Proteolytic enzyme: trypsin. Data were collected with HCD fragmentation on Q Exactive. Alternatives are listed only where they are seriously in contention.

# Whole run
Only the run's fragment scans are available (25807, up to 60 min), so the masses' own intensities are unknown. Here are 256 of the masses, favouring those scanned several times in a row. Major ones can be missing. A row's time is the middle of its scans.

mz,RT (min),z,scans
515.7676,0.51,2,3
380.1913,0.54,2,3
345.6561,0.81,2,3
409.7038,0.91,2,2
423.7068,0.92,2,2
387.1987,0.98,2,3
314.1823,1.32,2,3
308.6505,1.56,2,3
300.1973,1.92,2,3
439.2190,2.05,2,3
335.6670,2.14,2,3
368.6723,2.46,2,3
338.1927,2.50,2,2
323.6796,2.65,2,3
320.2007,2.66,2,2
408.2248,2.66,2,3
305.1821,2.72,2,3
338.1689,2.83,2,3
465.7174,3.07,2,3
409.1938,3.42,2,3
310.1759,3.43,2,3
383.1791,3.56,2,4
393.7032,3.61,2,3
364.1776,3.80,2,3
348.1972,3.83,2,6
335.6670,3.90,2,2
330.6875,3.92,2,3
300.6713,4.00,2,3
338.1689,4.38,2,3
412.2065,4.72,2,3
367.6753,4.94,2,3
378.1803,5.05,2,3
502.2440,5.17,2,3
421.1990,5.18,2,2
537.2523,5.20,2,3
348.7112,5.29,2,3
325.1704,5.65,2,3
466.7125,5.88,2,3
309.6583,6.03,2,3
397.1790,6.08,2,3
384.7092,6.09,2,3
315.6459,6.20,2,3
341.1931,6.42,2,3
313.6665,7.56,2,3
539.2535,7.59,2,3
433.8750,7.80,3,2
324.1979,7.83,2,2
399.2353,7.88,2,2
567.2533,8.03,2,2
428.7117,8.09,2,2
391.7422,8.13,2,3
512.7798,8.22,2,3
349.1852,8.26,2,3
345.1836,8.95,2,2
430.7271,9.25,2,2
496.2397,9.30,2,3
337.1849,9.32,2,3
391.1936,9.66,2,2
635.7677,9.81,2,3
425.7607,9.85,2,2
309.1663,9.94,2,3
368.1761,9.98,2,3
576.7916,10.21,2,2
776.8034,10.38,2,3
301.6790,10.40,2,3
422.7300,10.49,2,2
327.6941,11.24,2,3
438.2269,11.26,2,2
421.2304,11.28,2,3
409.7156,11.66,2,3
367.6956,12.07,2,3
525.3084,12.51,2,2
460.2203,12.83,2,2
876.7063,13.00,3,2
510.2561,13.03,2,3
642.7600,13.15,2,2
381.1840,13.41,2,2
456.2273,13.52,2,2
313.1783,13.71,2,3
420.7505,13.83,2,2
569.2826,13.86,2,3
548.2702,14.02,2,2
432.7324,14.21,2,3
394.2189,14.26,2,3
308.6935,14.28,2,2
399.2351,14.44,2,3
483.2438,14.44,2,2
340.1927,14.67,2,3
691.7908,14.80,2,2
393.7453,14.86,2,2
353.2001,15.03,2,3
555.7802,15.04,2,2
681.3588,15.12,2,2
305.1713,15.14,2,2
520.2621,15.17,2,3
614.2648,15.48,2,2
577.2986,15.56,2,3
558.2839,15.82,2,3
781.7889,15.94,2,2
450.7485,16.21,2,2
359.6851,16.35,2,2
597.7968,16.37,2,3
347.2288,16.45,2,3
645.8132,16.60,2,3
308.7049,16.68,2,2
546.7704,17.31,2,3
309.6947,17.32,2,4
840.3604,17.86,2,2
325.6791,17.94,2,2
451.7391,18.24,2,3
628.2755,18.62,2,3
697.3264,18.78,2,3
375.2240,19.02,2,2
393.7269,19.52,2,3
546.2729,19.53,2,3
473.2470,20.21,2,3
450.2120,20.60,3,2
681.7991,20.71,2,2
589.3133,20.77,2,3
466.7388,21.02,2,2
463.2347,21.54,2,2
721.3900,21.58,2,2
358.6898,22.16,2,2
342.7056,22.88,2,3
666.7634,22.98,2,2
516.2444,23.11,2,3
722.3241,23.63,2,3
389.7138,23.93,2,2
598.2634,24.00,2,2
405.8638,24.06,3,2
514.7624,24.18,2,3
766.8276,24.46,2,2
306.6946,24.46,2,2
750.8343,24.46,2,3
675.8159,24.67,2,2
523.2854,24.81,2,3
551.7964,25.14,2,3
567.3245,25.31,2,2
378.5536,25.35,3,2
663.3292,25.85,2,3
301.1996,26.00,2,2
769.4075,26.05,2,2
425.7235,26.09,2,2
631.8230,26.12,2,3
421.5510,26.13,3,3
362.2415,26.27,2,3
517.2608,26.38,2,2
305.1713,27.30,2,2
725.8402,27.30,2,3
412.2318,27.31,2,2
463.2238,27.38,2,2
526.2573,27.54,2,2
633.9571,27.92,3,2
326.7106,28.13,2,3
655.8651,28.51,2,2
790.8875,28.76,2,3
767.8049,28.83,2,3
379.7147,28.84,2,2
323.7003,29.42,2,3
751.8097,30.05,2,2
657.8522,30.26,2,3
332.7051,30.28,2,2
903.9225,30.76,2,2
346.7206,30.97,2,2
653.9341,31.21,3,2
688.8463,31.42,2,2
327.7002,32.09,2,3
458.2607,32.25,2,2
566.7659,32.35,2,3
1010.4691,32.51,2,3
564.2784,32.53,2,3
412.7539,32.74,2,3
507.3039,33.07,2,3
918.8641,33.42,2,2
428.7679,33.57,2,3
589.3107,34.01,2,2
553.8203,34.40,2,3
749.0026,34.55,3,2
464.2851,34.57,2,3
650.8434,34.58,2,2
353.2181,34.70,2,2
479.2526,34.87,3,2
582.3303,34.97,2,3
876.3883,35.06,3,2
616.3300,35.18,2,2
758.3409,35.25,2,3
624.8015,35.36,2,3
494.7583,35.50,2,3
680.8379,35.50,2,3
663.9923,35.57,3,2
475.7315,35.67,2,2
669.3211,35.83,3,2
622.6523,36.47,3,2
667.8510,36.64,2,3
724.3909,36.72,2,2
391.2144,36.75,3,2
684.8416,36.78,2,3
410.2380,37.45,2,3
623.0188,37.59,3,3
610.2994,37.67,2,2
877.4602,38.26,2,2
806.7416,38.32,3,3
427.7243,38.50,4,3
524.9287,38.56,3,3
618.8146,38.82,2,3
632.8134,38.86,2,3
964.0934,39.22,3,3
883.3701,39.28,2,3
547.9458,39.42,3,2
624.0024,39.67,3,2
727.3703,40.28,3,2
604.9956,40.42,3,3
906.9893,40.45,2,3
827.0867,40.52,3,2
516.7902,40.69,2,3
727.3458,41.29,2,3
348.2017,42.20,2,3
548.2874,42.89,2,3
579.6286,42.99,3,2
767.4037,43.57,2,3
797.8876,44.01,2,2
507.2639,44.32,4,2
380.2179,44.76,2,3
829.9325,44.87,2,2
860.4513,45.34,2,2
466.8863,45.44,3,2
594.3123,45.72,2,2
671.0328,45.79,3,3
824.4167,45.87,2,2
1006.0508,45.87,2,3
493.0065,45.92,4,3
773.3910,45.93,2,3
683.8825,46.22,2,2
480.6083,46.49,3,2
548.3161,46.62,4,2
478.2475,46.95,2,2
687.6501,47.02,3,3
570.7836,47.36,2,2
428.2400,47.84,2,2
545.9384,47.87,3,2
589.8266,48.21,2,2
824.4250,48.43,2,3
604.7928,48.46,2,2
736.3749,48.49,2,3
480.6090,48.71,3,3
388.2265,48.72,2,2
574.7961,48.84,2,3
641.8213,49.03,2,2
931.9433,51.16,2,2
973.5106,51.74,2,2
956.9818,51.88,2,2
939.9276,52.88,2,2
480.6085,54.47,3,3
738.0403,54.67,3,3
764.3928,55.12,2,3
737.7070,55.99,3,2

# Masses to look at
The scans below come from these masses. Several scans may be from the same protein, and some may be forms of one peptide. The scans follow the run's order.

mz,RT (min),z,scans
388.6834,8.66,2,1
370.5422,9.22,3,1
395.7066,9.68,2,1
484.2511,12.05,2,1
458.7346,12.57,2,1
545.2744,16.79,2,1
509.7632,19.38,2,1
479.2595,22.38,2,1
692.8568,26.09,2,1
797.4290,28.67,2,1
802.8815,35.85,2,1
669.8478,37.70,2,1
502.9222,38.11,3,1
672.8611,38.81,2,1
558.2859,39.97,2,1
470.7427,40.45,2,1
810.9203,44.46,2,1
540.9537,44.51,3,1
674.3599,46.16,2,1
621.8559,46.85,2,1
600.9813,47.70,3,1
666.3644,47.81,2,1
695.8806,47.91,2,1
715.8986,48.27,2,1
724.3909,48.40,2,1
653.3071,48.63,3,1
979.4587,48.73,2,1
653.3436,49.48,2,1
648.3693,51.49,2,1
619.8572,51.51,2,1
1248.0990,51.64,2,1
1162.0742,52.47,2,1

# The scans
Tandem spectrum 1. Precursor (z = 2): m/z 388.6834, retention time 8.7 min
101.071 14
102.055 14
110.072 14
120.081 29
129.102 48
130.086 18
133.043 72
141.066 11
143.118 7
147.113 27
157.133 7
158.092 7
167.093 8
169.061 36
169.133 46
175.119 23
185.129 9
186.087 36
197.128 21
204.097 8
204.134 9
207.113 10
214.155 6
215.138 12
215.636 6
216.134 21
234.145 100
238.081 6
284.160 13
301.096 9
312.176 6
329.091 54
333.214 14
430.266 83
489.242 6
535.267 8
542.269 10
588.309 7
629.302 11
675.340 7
Interpretation: EGC[+57.0215]PVSK
Probability correct: 0.99
Matched peaks: 234.15 (y2), 430.27 (y4), 133.04 (imm(C(cam))), 329.09 (b3-18), 129.10 (y1-18), 169.13 (internal PV-28), 169.06 (b2-18), 147.11 (y1), 216.13 (y2-18), 197.13 (internal PV), 130.09 (y1-17), 102.06 (a1), 333.21 (y3), 284.16 (internal PVS), 629.30 (y6-18), 215.64 (y4(2+))

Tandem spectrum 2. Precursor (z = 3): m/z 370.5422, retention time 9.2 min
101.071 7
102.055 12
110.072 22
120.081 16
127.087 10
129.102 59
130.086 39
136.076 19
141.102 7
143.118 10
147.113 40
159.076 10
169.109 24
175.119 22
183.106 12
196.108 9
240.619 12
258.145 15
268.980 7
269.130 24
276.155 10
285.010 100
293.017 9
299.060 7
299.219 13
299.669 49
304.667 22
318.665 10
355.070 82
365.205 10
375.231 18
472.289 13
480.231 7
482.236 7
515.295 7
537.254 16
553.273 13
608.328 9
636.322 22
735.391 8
Interpretation: RAHDGVVVEK
Probability correct: 0.90
Matched peaks: 129.10 (y1-18), 147.11 (y1), 130.09 (y1-17), 269.13 (b5(2+)), 636.32 (b6), 110.07 (imm(H)), 537.25 (b5), 258.15 (y2-18), 240.62 (b4(2+)), 102.06 (imm(E)), 183.11 (b3(2+)), 276.16 (y2), 365.21 (b3), 318.67 (b6(2+)), 608.33 (a6), 735.39 (b7), 480.23 (b4)

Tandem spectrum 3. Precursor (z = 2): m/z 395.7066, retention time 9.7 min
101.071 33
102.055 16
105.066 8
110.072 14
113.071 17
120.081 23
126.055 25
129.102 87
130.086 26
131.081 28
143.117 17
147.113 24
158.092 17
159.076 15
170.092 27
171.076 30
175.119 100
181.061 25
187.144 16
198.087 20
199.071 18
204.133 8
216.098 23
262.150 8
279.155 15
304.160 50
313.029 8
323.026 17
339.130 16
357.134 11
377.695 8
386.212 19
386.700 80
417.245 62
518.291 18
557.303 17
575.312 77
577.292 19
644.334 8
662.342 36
Interpretation: QSGTLER
Probability correct: 0.99
Matched peaks: 175.12 (y1), 386.70 (p-18(2+)), 575.31 (y5), 417.25 (y3), 304.16 (y2), 662.34 (y6), 101.07 (a1), 131.08 (internal GT-28), 216.10 (b2), 198.09 (b2-18), 518.29 (y4), 199.07 (b2-17), 557.30 (y5-18), 158.09 (y1-17), 102.06 (imm(E)), 279.16 (y5-18(2+)), 159.08 (internal GT), 357.13 (b4-17), 644.33 (y6-18)

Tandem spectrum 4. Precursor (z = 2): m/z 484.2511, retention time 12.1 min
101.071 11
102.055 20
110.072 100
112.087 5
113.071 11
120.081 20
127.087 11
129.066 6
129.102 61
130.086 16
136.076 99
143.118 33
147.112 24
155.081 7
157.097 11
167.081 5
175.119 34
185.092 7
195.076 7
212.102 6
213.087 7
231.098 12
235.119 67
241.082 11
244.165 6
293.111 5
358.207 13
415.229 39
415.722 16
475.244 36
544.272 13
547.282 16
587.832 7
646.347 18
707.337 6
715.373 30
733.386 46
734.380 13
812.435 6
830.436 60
Interpretation: HPSVGESVR
Probability correct: 0.95
Matched peaks: 110.07 (imm(H)), 235.12 (b2), 129.10 (internal VG-28), 830.44 (y8), 733.39 (y7), 475.24 (p-18(2+)), 175.12 (y1), 715.37 (y7-18), 102.06 (imm(E)), 646.35 (y6), 415.72 (y8(2+)), 547.28 (y5), 157.10 (internal VG), 185.09 (internal PS), 112.09 (imm(R-17)), 167.08 (internal PS-18)

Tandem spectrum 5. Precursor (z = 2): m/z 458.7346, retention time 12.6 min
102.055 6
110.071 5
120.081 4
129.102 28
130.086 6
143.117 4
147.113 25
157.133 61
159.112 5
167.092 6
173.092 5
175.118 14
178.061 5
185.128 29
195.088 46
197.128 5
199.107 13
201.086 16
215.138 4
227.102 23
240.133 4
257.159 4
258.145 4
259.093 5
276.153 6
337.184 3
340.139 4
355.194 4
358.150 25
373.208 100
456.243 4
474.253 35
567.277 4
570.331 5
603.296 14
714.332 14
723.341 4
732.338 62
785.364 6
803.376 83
Interpretation: IAEETPEK
Probability correct: 0.99
Matched peaks: 373.21 (y3), 803.38 (y7), 732.34 (y6), 157.13 (a2), 474.25 (y4), 185.13 (b2), 129.10 (y1-18), 147.11 (y1), 227.10 (internal PE), 201.09 (internal AE), 714.33 (y6-18), 603.30 (y5), 199.11 (internal TP), 785.36 (y7-18), 276.15 (y2), 130.09 (y1-17), 102.06 (imm(E)), 173.09 (internal AE-28), 259.09 (internal EE), 258.15 (y2-18), 456.24 (y4-18), 355.19 (y3-18)

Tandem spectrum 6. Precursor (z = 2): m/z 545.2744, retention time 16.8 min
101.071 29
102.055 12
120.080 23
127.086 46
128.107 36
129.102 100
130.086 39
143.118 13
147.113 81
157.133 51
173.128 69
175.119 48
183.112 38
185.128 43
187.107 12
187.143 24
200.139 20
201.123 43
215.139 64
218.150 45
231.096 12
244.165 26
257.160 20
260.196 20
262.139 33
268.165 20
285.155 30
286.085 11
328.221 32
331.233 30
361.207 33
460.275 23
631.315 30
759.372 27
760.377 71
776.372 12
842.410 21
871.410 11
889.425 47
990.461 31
Interpretation: VTEGQDVVDK
Probability correct: 0.99
Matched peaks: 129.10 (y1-18), 147.11 (y1), 760.38 (y7), 173.13 (a2), 889.43 (y8), 201.12 (b2), 130.09 (y1-17), 183.11 (b2-18), 262.14 (y2), 361.21 (y3), 101.07 (imm(Q)), 460.28 (y4), 102.06 (imm(E)), 871.41 (y8-18)

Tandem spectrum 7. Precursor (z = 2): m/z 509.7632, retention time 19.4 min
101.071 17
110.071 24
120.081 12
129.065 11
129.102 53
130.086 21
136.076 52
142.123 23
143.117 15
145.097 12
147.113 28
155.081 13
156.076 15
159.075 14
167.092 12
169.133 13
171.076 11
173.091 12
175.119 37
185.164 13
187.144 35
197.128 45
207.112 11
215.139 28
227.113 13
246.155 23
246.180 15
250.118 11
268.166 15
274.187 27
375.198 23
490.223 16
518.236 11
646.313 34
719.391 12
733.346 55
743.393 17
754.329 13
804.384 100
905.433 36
Interpretation: LTASGVDEAR
Probability correct: 0.99
Matched peaks: 804.38 (y8), 733.35 (y7), 197.13 (b2-18), 175.12 (y1), 905.43 (y9), 187.14 (a2), 646.31 (y6), 215.14 (b2), 375.20 (y3), 246.16 (y2), 490.22 (y4), 268.17 (b3-18), 159.08 (internal AS), 155.08 (internal TA-18), 145.10 (internal TA-28), 173.09 (internal TA)

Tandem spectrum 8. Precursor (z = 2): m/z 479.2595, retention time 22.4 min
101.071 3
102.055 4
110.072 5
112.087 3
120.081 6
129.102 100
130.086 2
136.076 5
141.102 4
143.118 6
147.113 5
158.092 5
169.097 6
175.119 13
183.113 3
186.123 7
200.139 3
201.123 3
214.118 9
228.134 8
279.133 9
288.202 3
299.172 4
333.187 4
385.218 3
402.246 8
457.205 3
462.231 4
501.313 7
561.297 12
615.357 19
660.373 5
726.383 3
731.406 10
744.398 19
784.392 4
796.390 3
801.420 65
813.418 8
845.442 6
Interpretation: [+57.0215]-VGENVNIR
Probability correct: 0.85
Lower-ranked matches: other 0.15
Matched peaks: 129.10 (a1), 801.42 (y7), 615.36 (y5), 744.40 (y6), 175.12 (y1), 214.12 (b2), 402.25 (y3), 228.13 (internal NI), 186.12 (a2), 501.31 (y4), 158.09 (y1-17), 102.06 (imm(E)), 784.39 (y7-17), 385.22 (y3-17), 288.20 (y2), 726.38 (y6-18), 112.09 (imm(R-17)), 200.14 (internal NI-28), 457.21 (b4)

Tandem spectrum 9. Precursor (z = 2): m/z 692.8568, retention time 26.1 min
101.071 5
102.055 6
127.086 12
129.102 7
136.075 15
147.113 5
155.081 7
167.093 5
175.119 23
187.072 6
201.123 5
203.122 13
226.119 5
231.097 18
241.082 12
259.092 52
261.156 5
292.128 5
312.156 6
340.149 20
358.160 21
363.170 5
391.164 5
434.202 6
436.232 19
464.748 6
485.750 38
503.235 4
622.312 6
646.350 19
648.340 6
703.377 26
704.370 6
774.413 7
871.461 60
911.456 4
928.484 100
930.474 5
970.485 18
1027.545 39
Interpretation: EEVVGPAGPTTATR
Probability correct: 0.99
Matched peaks: 928.48 (y10), 871.46 (y9), 259.09 (b2), 1027.55 (y11), 703.38 (y7), 175.12 (y1), 358.16 (b3), 340.15 (b3-18), 436.23 (y9(2+)), 646.35 (y6), 231.10 (a2), 127.09 (internal GP-28), 241.08 (b2-18), 774.41 (y8), 155.08 (internal GP), 464.75 (y10(2+)), 102.06 (a1), 226.12 (internal GPA), 911.46 (y10-17)

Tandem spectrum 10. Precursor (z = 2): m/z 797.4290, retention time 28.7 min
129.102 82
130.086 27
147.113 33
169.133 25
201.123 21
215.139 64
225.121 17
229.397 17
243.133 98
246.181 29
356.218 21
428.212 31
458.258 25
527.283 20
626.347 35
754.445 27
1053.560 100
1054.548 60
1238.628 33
Interpretation: ELIANPSDKPAPDVK
Probability correct: 0.99
Matched peaks: 1053.56 (y10), 243.13 (b2), 129.10 (y1-18), 215.14 (a2), 626.35 (y6), 147.11 (y1), 1238.63 (y12), 428.21 (internal PSDK), 246.18 (y2), 130.09 (y1-17), 754.45 (y7), 458.26 (y4), 356.22 (b3), 527.28 (y10(2+)), 225.12 (b2-18)

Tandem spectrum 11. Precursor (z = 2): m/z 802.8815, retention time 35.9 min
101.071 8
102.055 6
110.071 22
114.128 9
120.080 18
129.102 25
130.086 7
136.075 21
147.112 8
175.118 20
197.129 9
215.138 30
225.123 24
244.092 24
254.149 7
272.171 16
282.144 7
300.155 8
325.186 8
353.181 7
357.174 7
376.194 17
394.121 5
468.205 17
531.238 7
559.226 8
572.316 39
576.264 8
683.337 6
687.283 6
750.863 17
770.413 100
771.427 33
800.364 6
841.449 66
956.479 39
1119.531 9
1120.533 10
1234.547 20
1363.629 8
Interpretation: ELGADYDAPTPVSNR
Probability correct: 0.99
Matched peaks: 770.41 (y7), 841.45 (y8), 572.32 (y5), 956.48 (y9), 215.14 (a2), 244.09 (internal GAD), 225.12 (b2-18), 136.08 (imm(Y)), 1234.55 (y11), 175.12 (y1), 468.21 (b5-18), 376.19 (y3), 1120.53 (y10 13C), 197.13 (internal PV), 1119.53 (y10), 300.16 (b3), 282.14 (b3-18), 353.18 (b4-18), 357.17 (internal LGAD), 102.06 (a1), 394.12 (internal DYD)

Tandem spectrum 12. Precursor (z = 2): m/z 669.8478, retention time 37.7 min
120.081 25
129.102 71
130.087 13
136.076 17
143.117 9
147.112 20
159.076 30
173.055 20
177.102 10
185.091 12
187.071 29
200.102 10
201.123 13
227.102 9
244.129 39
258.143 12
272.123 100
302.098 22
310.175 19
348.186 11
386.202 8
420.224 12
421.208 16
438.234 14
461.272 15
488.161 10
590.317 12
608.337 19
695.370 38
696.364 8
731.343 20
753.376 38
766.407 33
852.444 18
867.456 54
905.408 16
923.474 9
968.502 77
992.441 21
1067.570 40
Interpretation: DGVVTTASGLQYK
Probability correct: 0.99
Matched peaks: 272.12 (b3), 968.50 (y9), 129.10 (y1-18), 867.46 (y8), 1067.57 (y10), 244.13 (a3), 695.37 (y6), 766.41 (y7), 159.08 (internal AS), 173.06 (b2), 147.11 (y1), 310.18 (y2), 608.34 (y5), 136.08 (imm(Y)), 421.21 (y3-17), 438.23 (y3), 130.09 (y1-17), 201.12 (internal VT), 420.22 (y3-18), 258.14 (internal SGL), 348.19 (y6(2+)), 386.20 (internal SGLQ)

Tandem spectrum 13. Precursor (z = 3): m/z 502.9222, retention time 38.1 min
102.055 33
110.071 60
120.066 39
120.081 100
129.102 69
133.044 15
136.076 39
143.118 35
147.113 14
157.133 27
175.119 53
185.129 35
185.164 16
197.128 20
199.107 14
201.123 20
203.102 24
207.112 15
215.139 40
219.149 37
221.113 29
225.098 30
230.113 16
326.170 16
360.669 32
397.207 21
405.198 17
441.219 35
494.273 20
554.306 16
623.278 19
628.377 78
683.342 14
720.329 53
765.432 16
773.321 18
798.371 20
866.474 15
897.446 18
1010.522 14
Interpretation: VFAYC[+57.0215]THPVLSGR
Probability correct: 0.90
Matched peaks: 120.08 (imm(F)), 628.38 (y6), 110.07 (imm(H)), 175.12 (y1), 136.08 (imm(Y)), 219.15 (a2), 765.43 (y7), 133.04 (imm(C(cam))), 866.47 (y8)
Looks chimeric with: GISHVIVDEIHER (3+, m/z 501.94): 441.22 (y3), 494.27 (b5), 554.31 (y4), 798.37 (y6), 897.45 (y7), 1010.52 (y8)

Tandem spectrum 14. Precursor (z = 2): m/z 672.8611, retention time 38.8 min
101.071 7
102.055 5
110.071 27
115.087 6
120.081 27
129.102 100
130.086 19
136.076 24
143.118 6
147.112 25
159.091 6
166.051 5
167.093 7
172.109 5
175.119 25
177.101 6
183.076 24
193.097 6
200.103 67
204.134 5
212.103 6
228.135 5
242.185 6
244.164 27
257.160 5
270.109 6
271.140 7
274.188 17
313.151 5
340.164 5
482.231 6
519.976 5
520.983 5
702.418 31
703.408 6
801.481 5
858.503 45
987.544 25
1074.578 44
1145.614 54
Interpretation: AQASEGVSVIEVR
Probability correct: 0.99
Matched peaks: 200.10 (b2), 1145.61 (y11), 858.50 (y8), 1074.58 (y10), 702.42 (y6), 175.12 (y1), 987.54 (y9), 183.08 (b2-17), 274.19 (y2), 101.07 (imm(Q)), 271.14 (b3), 801.48 (y7), 102.06 (imm(E)), 340.16 (b4-18), 257.16 (y2-17), 172.11 (a2)

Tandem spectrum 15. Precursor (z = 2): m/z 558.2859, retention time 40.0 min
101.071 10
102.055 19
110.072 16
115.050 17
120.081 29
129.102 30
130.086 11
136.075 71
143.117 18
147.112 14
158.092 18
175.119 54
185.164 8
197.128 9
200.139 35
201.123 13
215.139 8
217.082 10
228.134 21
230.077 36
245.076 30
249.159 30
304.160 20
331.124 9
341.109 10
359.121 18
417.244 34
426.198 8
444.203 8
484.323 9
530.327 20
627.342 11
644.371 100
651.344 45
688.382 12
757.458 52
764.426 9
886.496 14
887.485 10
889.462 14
Interpretation: GGDEINIIER
Probability correct: 0.99
Matched peaks: 644.37 (y5), 175.12 (y1), 757.46 (y6), 230.08 (b3), 200.14 (internal IN-28), 417.24 (y3), 245.08 (internal DE), 228.13 (internal IN), 530.33 (y4), 304.16 (y2), 102.06 (imm(E)), 359.12 (b4), 158.09 (y1-17), 115.05 (b2), 886.50 (y7), 627.34 (y5-17), 217.08 (internal DE-28), 341.11 (b4-18), 331.12 (a4)

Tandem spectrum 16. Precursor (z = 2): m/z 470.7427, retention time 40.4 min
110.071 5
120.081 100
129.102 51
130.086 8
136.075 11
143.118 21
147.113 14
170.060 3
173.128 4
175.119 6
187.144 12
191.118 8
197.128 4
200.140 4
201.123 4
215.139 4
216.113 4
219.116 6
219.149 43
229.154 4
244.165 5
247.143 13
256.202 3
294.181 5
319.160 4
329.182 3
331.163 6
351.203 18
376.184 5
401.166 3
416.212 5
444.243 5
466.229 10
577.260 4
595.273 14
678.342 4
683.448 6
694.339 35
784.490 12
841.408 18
Interpretation: VFVEDGFK
Probability correct: 0.99
Matched peaks: 120.08 (imm(F)), 129.10 (y1-18), 219.15 (a2), 694.34 (y6), 841.41 (y7), 351.20 (y3), 595.27 (y5), 147.11 (y1), 247.14 (b2), 466.23 (y4), 130.09 (y1-17), 294.18 (y2), 376.18 (internal FVE), 577.26 (y5-18), 401.17 (internal VEDG)

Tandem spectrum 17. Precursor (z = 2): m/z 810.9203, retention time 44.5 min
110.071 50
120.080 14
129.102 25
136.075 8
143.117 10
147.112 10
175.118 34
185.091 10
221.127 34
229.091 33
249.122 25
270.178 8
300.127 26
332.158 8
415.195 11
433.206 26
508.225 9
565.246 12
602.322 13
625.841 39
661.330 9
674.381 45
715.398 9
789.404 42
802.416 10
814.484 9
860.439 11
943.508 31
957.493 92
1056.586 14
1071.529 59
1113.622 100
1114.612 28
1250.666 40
Interpretation: NNAAHGIEVIGEQLR
Probability correct: 0.90
Matched peaks: 1113.62 (y10), 110.07 (imm(H)), 1250.67 (y11), 625.84 (y11(2+)), 175.12 (y1), 229.09 (b2), 943.51 (y8), 300.13 (b3), 1056.59 (y9), 602.32 (y5), 565.25 (b6), 802.42 (p-17(2+)), 508.23 (b5), 715.40 (y6), 814.48 (y7), 270.18 (internal VIG)

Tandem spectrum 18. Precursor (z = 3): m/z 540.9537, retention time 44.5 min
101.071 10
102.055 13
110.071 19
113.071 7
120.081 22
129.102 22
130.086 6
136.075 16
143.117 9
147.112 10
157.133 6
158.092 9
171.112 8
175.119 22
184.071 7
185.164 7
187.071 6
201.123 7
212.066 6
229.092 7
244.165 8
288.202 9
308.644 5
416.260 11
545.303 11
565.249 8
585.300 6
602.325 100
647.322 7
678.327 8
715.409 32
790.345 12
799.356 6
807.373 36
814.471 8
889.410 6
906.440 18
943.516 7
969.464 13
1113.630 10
The same neutral mass as scan 17, in a different charge state and at about the same time. Shared peaks include that scan's b2, b6, y1, y5, y6, y7, y8 and y10.
Interpretation: NNAAHGIEVIGEQLR
Probability correct: 0.99
Matched peaks: 602.33 (y5), 807.37 (b8), 715.41 (y6), 175.12 (y1), 110.07 (imm(H)), 906.44 (b9), 102.06 (imm(E)), 790.35 (b8-17), 416.26 (y3), 545.30 (y4), 1113.63 (y10), 101.07 (imm(Q)), 143.12 (internal GI-28), 158.09 (y1-17), 288.20 (y2), 678.33 (b7), 814.47 (y7), 565.25 (b6), 171.11 (internal GI), 943.52 (y8), 229.09 (b2), 187.07 (internal GE), 585.30 (y5-17), 212.07 (b2-17), 889.41 (b9-17)

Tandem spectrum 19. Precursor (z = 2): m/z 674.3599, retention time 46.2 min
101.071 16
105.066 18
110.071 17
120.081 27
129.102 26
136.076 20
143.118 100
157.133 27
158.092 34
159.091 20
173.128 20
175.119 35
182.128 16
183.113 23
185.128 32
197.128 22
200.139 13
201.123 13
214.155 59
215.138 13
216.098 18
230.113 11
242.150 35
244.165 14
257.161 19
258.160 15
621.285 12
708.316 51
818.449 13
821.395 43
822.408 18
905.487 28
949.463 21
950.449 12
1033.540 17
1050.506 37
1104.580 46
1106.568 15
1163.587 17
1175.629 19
Interpretation: ALLTQLSESTER
Probability correct: 0.99
Matched peaks: 708.32 (y6), 821.40 (y7), 1050.51 (y9), 175.12 (y1), 158.09 (y1-17), 185.13 (b2), 157.13 (a2), 949.46 (y8), 1163.59 (y10), 101.07 (imm(Q)), 621.29 (y5)

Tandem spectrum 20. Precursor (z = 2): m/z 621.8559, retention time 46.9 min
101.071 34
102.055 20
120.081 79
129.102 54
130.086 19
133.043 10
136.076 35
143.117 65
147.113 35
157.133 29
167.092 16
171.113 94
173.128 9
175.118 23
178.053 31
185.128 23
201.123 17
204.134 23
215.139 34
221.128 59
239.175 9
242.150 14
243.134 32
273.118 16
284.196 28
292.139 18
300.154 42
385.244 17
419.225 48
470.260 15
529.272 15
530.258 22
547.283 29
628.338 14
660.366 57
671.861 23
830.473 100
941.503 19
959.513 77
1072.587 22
Interpretation: VAIEGILQSQGK
Probability correct: 0.99
Matched peaks: 830.47 (y8), 171.11 (b2), 959.51 (y9), 143.12 (a2), 660.37 (y6), 129.10 (y1-18), 419.23 (y4), 300.15 (internal IEG), 147.11 (y1), 101.07 (imm(Q)), 215.14 (internal IE-28), 243.13 (internal IE), 547.28 (y5), 157.13 (internal AI-28), 284.20 (b3), 185.13 (internal AI), 204.13 (y2), 530.26 (y5-17), 102.06 (imm(E)), 130.09 (y1-17), 941.50 (y9-18), 273.12 (internal SQG), 470.26 (b5), 529.27 (y5-18), 242.15 (internal LQ)

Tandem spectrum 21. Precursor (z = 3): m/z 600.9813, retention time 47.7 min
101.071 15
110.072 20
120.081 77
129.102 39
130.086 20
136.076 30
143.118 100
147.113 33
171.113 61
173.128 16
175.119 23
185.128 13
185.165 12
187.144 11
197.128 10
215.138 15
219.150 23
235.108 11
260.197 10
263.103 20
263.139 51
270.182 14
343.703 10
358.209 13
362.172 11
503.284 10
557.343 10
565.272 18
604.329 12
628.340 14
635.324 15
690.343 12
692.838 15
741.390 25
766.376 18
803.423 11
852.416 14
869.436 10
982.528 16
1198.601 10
Interpretation: AVVFDASELQHTDQLK
Probability correct: 0.90
Matched peaks: 143.12 (a2), 120.08 (imm(F)), 171.11 (b2), 129.10 (y1-18), 147.11 (y1), 741.39 (y6), 110.07 (imm(H)), 130.09 (y1-17), 263.10 (internal FD), 766.38 (y13(2+)), 982.53 (y8), 635.32 (y11(2+)), 692.84 (y12(2+)), 101.07 (imm(Q)), 270.18 (b3), 852.42 (y7-17), 690.34 (b7), 604.33 (y5), 235.11 (internal FD-28), 362.17 (internal VFD), 869.44 (y7), 260.20 (y2), 1198.60 (y10), 503.28 (y4)

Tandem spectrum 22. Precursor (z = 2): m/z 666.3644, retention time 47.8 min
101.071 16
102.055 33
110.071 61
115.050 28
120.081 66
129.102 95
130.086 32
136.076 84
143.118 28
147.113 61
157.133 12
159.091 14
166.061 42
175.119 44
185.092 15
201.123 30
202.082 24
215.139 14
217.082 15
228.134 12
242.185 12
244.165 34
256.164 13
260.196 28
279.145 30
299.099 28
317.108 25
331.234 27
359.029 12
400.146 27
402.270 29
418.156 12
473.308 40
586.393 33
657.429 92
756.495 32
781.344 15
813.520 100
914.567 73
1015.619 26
Interpretation: GGSDTTGVALAAALK
Probability correct: 0.99
Matched peaks: 813.52 (y9), 129.10 (y1-18), 657.43 (y7), 914.57 (y10), 147.11 (y1), 473.31 (y5), 586.39 (y6), 756.50 (y8), 130.09 (y1-17), 402.27 (y4), 299.10 (b4-18), 115.05 (b2), 260.20 (y2), 331.23 (y3), 400.15 (b5-18), 1015.62 (y11), 317.11 (b4), 202.08 (b3), 217.08 (internal DT), 256.16 (internal ALA), 228.13 (internal GVA), 242.19 (y2-18), 418.16 (b5)

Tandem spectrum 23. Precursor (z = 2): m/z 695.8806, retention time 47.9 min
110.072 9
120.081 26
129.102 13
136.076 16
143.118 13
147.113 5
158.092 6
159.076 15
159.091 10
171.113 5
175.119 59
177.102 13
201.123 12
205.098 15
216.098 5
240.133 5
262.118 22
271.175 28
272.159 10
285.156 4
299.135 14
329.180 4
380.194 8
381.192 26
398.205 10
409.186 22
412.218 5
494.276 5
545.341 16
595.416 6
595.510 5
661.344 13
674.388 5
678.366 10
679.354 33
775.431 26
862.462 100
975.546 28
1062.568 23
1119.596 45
Interpretation: TGLGSISTETGVLR
Probability correct: 0.99
Matched peaks: 862.46 (y8), 175.12 (y1), 1119.60 (y11), 975.55 (y9), 271.18 (y2-17), 775.43 (y7), 1062.57 (y10), 545.34 (y5), 159.08 (b2), 143.12 (internal GL-28), 201.12 (internal SI), 398.21 (b5-18), 272.16 (b3), 158.09 (y1-17), 171.11 (internal GL), 674.39 (y6), 329.18 (b4)

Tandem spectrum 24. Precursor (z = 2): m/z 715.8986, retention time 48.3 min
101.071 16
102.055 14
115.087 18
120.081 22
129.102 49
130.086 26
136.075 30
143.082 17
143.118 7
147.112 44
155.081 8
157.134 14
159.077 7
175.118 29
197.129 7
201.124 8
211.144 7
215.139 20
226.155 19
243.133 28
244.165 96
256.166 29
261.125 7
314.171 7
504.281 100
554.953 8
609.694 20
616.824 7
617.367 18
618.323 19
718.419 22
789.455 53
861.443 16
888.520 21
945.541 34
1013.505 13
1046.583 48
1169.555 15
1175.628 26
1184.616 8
Interpretation: AAIETGVATLPYPK
Probability correct: 0.99
Matched peaks: 504.28 (y4), 244.17 (y2), 789.46 (y7), 129.10 (y1-18), 1046.58 (y10), 147.11 (y1), 945.54 (y9), 136.08 (imm(Y)), 256.17 (b3), 243.13 (internal IE), 130.09 (y1-17), 1175.63 (y11), 718.42 (y6), 888.52 (y8), 215.14 (internal TL), 226.16 (y2-18), 617.37 (y5), 115.09 (a2), 143.08 (b2), 102.06 (imm(E)), 314.17 (internal AIE), 211.14 (internal LP), 159.08 (internal TG), 197.13 (internal TL-18), 261.13 (internal PY)

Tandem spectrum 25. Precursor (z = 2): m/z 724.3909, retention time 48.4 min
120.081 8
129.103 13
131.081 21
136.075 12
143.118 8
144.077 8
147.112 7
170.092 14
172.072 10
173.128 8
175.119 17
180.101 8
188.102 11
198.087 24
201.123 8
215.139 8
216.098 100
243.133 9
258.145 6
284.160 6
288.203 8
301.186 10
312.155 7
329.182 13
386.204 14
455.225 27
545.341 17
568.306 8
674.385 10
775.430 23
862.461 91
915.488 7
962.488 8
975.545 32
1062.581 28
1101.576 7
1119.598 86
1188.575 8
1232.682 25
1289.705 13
Against scan 23, this peptide measures about 57.02 Da heavier. Recurring here: that scan's y1, y5, y6, y7, y8, y9, y10 and y11. Shifted by that mass: scan 23's b2 to 216.10, b3 to 329.18, b4 to 386.20.
Interpretation: [+57.0215]-TGLGSISTETGVLR
Probability correct: 0.85
Lower-ranked matches: other 0.15
Matched peaks: 216.10 (b2), 862.46 (y8), 1119.60 (y11), 975.55 (y9), 1062.58 (y10), 455.23 (b5-18), 1232.68 (y12), 198.09 (b2-18), 775.43 (y7), 131.08 (a1), 175.12 (y1), 545.34 (y5), 386.20 (b4), 329.18 (b3), 1289.71 (y13), 188.10 (a2), 674.39 (y6), 301.19 (a3), 201.12 (internal SI), 288.20 (y2), 173.13 (internal SI-28), 568.31 (b6-18), 258.15 (internal LGS)

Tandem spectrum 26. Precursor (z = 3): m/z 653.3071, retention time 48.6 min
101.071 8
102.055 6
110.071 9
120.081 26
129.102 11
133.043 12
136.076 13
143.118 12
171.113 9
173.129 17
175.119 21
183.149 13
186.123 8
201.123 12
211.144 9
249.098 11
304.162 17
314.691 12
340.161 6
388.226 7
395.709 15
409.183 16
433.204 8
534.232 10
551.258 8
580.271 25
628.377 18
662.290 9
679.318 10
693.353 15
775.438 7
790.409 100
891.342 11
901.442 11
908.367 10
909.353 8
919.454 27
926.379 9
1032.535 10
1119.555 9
Interpretation: QHIGDQC[+57.0215]SIEPLFEER
Probability correct: 0.99
Matched peaks: 790.41 (y6), 919.45 (y7), 120.08 (imm(F)), 580.27 (y4), 175.12 (y1), 173.13 (internal SI-28), 304.16 (y2), 693.35 (y5), 395.71 (y6(2+)), 183.15 (internal PL-28), 143.12 (internal IG-28), 201.12 (internal SI), 133.04 (imm(C(cam))), 901.44 (y7-18), 249.10 (b2-17), 908.37 (b8-18), 679.32 (b6), 534.23 (b5-17), 1032.54 (y8), 926.38 (b8), 171.11 (internal IG), 110.07 (imm(H)), 662.29 (b6-17), 211.14 (internal PL), 433.20 (y3), 909.35 (b8-17), 101.07 (a1), 551.26 (b5), 340.16 (b6(2+)), 102.06 (imm(E))

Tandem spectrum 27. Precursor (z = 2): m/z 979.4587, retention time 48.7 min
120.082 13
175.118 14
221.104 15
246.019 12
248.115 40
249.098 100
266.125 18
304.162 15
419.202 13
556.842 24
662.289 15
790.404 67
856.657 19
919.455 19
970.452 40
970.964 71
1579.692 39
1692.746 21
The same neutral mass as scan 26, in a different charge state and at about the same time. Shared peaks include scan 26's y1, y2, y6 and y7.
Interpretation: QHIGDQC[+57.0215]SIEPLFEER
Probability correct: 0.90
Matched peaks: 249.10 (b2-17), 790.40 (y6), 970.45 (p-18(2+)), 248.12 (b2-18), 1579.69 (y13), 919.46 (y7), 266.13 (b2), 662.29 (b6-17), 304.16 (y2), 175.12 (y1), 120.08 (imm(F)), 419.20 (b4-17)

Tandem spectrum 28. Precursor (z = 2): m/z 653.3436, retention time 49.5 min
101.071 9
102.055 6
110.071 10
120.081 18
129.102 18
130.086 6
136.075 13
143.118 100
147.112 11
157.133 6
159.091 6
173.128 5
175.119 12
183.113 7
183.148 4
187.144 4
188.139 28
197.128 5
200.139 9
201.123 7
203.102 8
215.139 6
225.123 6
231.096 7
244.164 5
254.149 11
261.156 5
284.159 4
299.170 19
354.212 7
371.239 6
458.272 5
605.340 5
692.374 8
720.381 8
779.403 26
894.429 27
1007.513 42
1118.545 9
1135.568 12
Interpretation: [+57.0215]-LQLDSSFSPVR
Probability correct: 0.85
Lower-ranked matches: other 0.15
Matched peaks: 143.12 (a1), 1007.51 (y9), 894.43 (y8), 779.40 (y7), 299.17 (b2), 120.08 (imm(F)), 175.12 (y1), 1135.57 (y10), 1118.55 (y10-17), 101.07 (imm(Q)), 692.37 (y6), 354.21 (y3-17), 371.24 (y3), 197.13 (internal PV), 458.27 (y4), 605.34 (y5), 284.16 (internal SPV)

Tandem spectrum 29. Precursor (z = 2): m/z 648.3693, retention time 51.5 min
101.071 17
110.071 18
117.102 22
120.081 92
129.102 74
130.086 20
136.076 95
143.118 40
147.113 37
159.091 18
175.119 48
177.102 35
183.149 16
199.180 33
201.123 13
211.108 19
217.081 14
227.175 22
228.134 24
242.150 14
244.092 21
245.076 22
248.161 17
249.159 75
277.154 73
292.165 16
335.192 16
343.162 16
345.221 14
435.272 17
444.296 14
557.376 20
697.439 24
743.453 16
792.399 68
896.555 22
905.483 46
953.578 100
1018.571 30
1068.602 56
Interpretation: VQDPLE[+57.0215]IVGLR
Probability correct: 0.75
Lower-ranked matches: other 0.25
Matched peaks: 953.58 (y8), 1068.60 (y9), 175.12 (y1), 228.13 (b2), 557.38 (y5), 211.11 (b2-17), 101.07 (imm(Q)), 343.16 (b3), 444.30 (y4), 345.22 (y3)

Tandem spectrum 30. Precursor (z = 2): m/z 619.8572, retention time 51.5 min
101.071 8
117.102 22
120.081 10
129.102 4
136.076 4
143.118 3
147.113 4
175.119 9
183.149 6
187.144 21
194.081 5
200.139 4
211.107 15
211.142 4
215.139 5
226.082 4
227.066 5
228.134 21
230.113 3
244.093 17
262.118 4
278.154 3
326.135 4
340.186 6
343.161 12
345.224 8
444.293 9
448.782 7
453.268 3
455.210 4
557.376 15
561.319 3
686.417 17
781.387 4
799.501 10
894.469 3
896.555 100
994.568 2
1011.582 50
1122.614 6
Interpretation: VQDPLEIVGLR
Probability correct: 0.99
Matched peaks: 896.56 (y8), 1011.58 (y9), 228.13 (b2), 244.09 (internal QD), 686.42 (y6), 557.38 (y5), 211.11 (b2-17), 343.16 (b3), 799.50 (y7), 444.29 (y4), 175.12 (y1), 101.07 (imm(Q)), 345.22 (y3), 448.78 (y8(2+)), 1122.61 (y10-17), 340.19 (internal PLE), 183.15 (internal PL-28), 200.14 (a2), 326.14 (b3-17), 211.14 (internal PL), 455.21 (internal DPLE), 561.32 (y10-18(2+)), 453.27 (internal PLEI)

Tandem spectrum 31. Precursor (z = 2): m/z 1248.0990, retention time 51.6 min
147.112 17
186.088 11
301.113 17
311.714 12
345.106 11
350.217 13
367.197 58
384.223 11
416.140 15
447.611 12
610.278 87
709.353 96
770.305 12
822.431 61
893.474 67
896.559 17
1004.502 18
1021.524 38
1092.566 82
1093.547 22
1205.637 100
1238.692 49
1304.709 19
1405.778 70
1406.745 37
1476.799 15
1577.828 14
Interpretation: ANDDAGDGTTTATVLAQAIVNEGYK
Probability correct: 0.99
Matched peaks: 1205.64 (y11), 709.35 (y6), 610.28 (y5), 1092.57 (y10), 1405.78 (y13), 893.47 (y8), 822.43 (y7), 367.20 (y3), 1021.52 (y9), 1304.71 (y12), 1004.50 (y9-17), 147.11 (y1), 301.11 (b3), 416.14 (b4), 1476.80 (y14), 1577.83 (y15), 186.09 (b2), 384.22 (internal LAQA)

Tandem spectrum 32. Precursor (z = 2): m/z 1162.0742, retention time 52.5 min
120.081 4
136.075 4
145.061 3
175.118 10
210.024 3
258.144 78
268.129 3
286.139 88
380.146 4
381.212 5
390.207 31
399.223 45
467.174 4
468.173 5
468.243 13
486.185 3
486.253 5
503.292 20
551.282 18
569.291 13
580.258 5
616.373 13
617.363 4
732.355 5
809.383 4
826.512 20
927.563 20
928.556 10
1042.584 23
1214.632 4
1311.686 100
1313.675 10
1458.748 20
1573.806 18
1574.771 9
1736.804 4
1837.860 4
Interpretation: [+57.0215]-DLLSTYDFPGDDTPIIIGSAR
Probability correct: 0.70
Lower-ranked matches: other 0.30
Matched peaks: 1311.69 (y13), 286.14 (b2), 258.14 (a2), 399.22 (b3), 390.21 (y4), 1042.58 (y10), 1458.75 (y14), 927.56 (y9), 503.29 (y5), 826.51 (y8), 616.37 (y6), 569.29 (b5-18), 468.24 (b4-18), 175.12 (y1), 486.25 (b4), 381.21 (b3-18), 732.36 (b6-18), 467.17 (internal STYD), 380.15 (internal TYD), 136.08 (imm(Y)), 1214.63 (y12), 120.08 (imm(F)), 486.19 (internal PGDDT), 268.13 (b2-18), 145.06 (a1)

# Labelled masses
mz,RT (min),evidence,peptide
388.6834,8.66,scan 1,EGC[+57.0215]PVSK
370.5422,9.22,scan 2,RAHDGVVVEK
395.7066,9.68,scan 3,QSGTLER
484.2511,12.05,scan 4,HPSVGESVR
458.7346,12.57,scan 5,IAEETPEK
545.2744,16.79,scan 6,VTEGQDVVDK
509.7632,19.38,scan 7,LTASGVDEAR
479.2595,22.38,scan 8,[+57.0215]-VGENVNIR
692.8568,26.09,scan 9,EEVVGPAGPTTATR
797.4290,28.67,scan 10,ELIANPSDKPAPDVK
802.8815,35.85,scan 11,ELGADYDAPTPVSNR
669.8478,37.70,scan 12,DGVVTTASGLQYK
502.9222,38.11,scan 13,VFAYC[+57.0215]THPVLSGR
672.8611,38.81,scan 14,AQASEGVSVIEVR
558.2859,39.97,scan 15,GGDEINIIER
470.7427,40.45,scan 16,VFVEDGFK
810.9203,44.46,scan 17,NNAAHGIEVIGEQLR
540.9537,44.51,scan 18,NNAAHGIEVIGEQLR
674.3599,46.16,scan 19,ALLTQLSESTER
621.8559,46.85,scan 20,VAIEGILQSQGK
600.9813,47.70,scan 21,AVVFDASELQHTDQLK
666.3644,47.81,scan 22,GGSDTTGVALAAALK
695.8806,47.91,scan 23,TGLGSISTETGVLR
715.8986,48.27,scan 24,AAIETGVATLPYPK
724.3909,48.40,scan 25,[+57.0215]-TGLGSISTETGVLR
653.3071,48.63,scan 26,QHIGDQC[+57.0215]SIEPLFEER
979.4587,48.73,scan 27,QHIGDQC[+57.0215]SIEPLFEER
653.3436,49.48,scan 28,[+57.0215]-LQLDSSFSPVR
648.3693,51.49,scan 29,VQDPLE[+57.0215]IVGLR (uncertain)
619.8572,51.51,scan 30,VQDPLEIVGLR
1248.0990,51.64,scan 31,ANDDAGDGTTTATVLAQAIVNEGYK
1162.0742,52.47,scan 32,[+57.0215]-DLLSTYDFPGDDTPIIIGSAR (uncertain)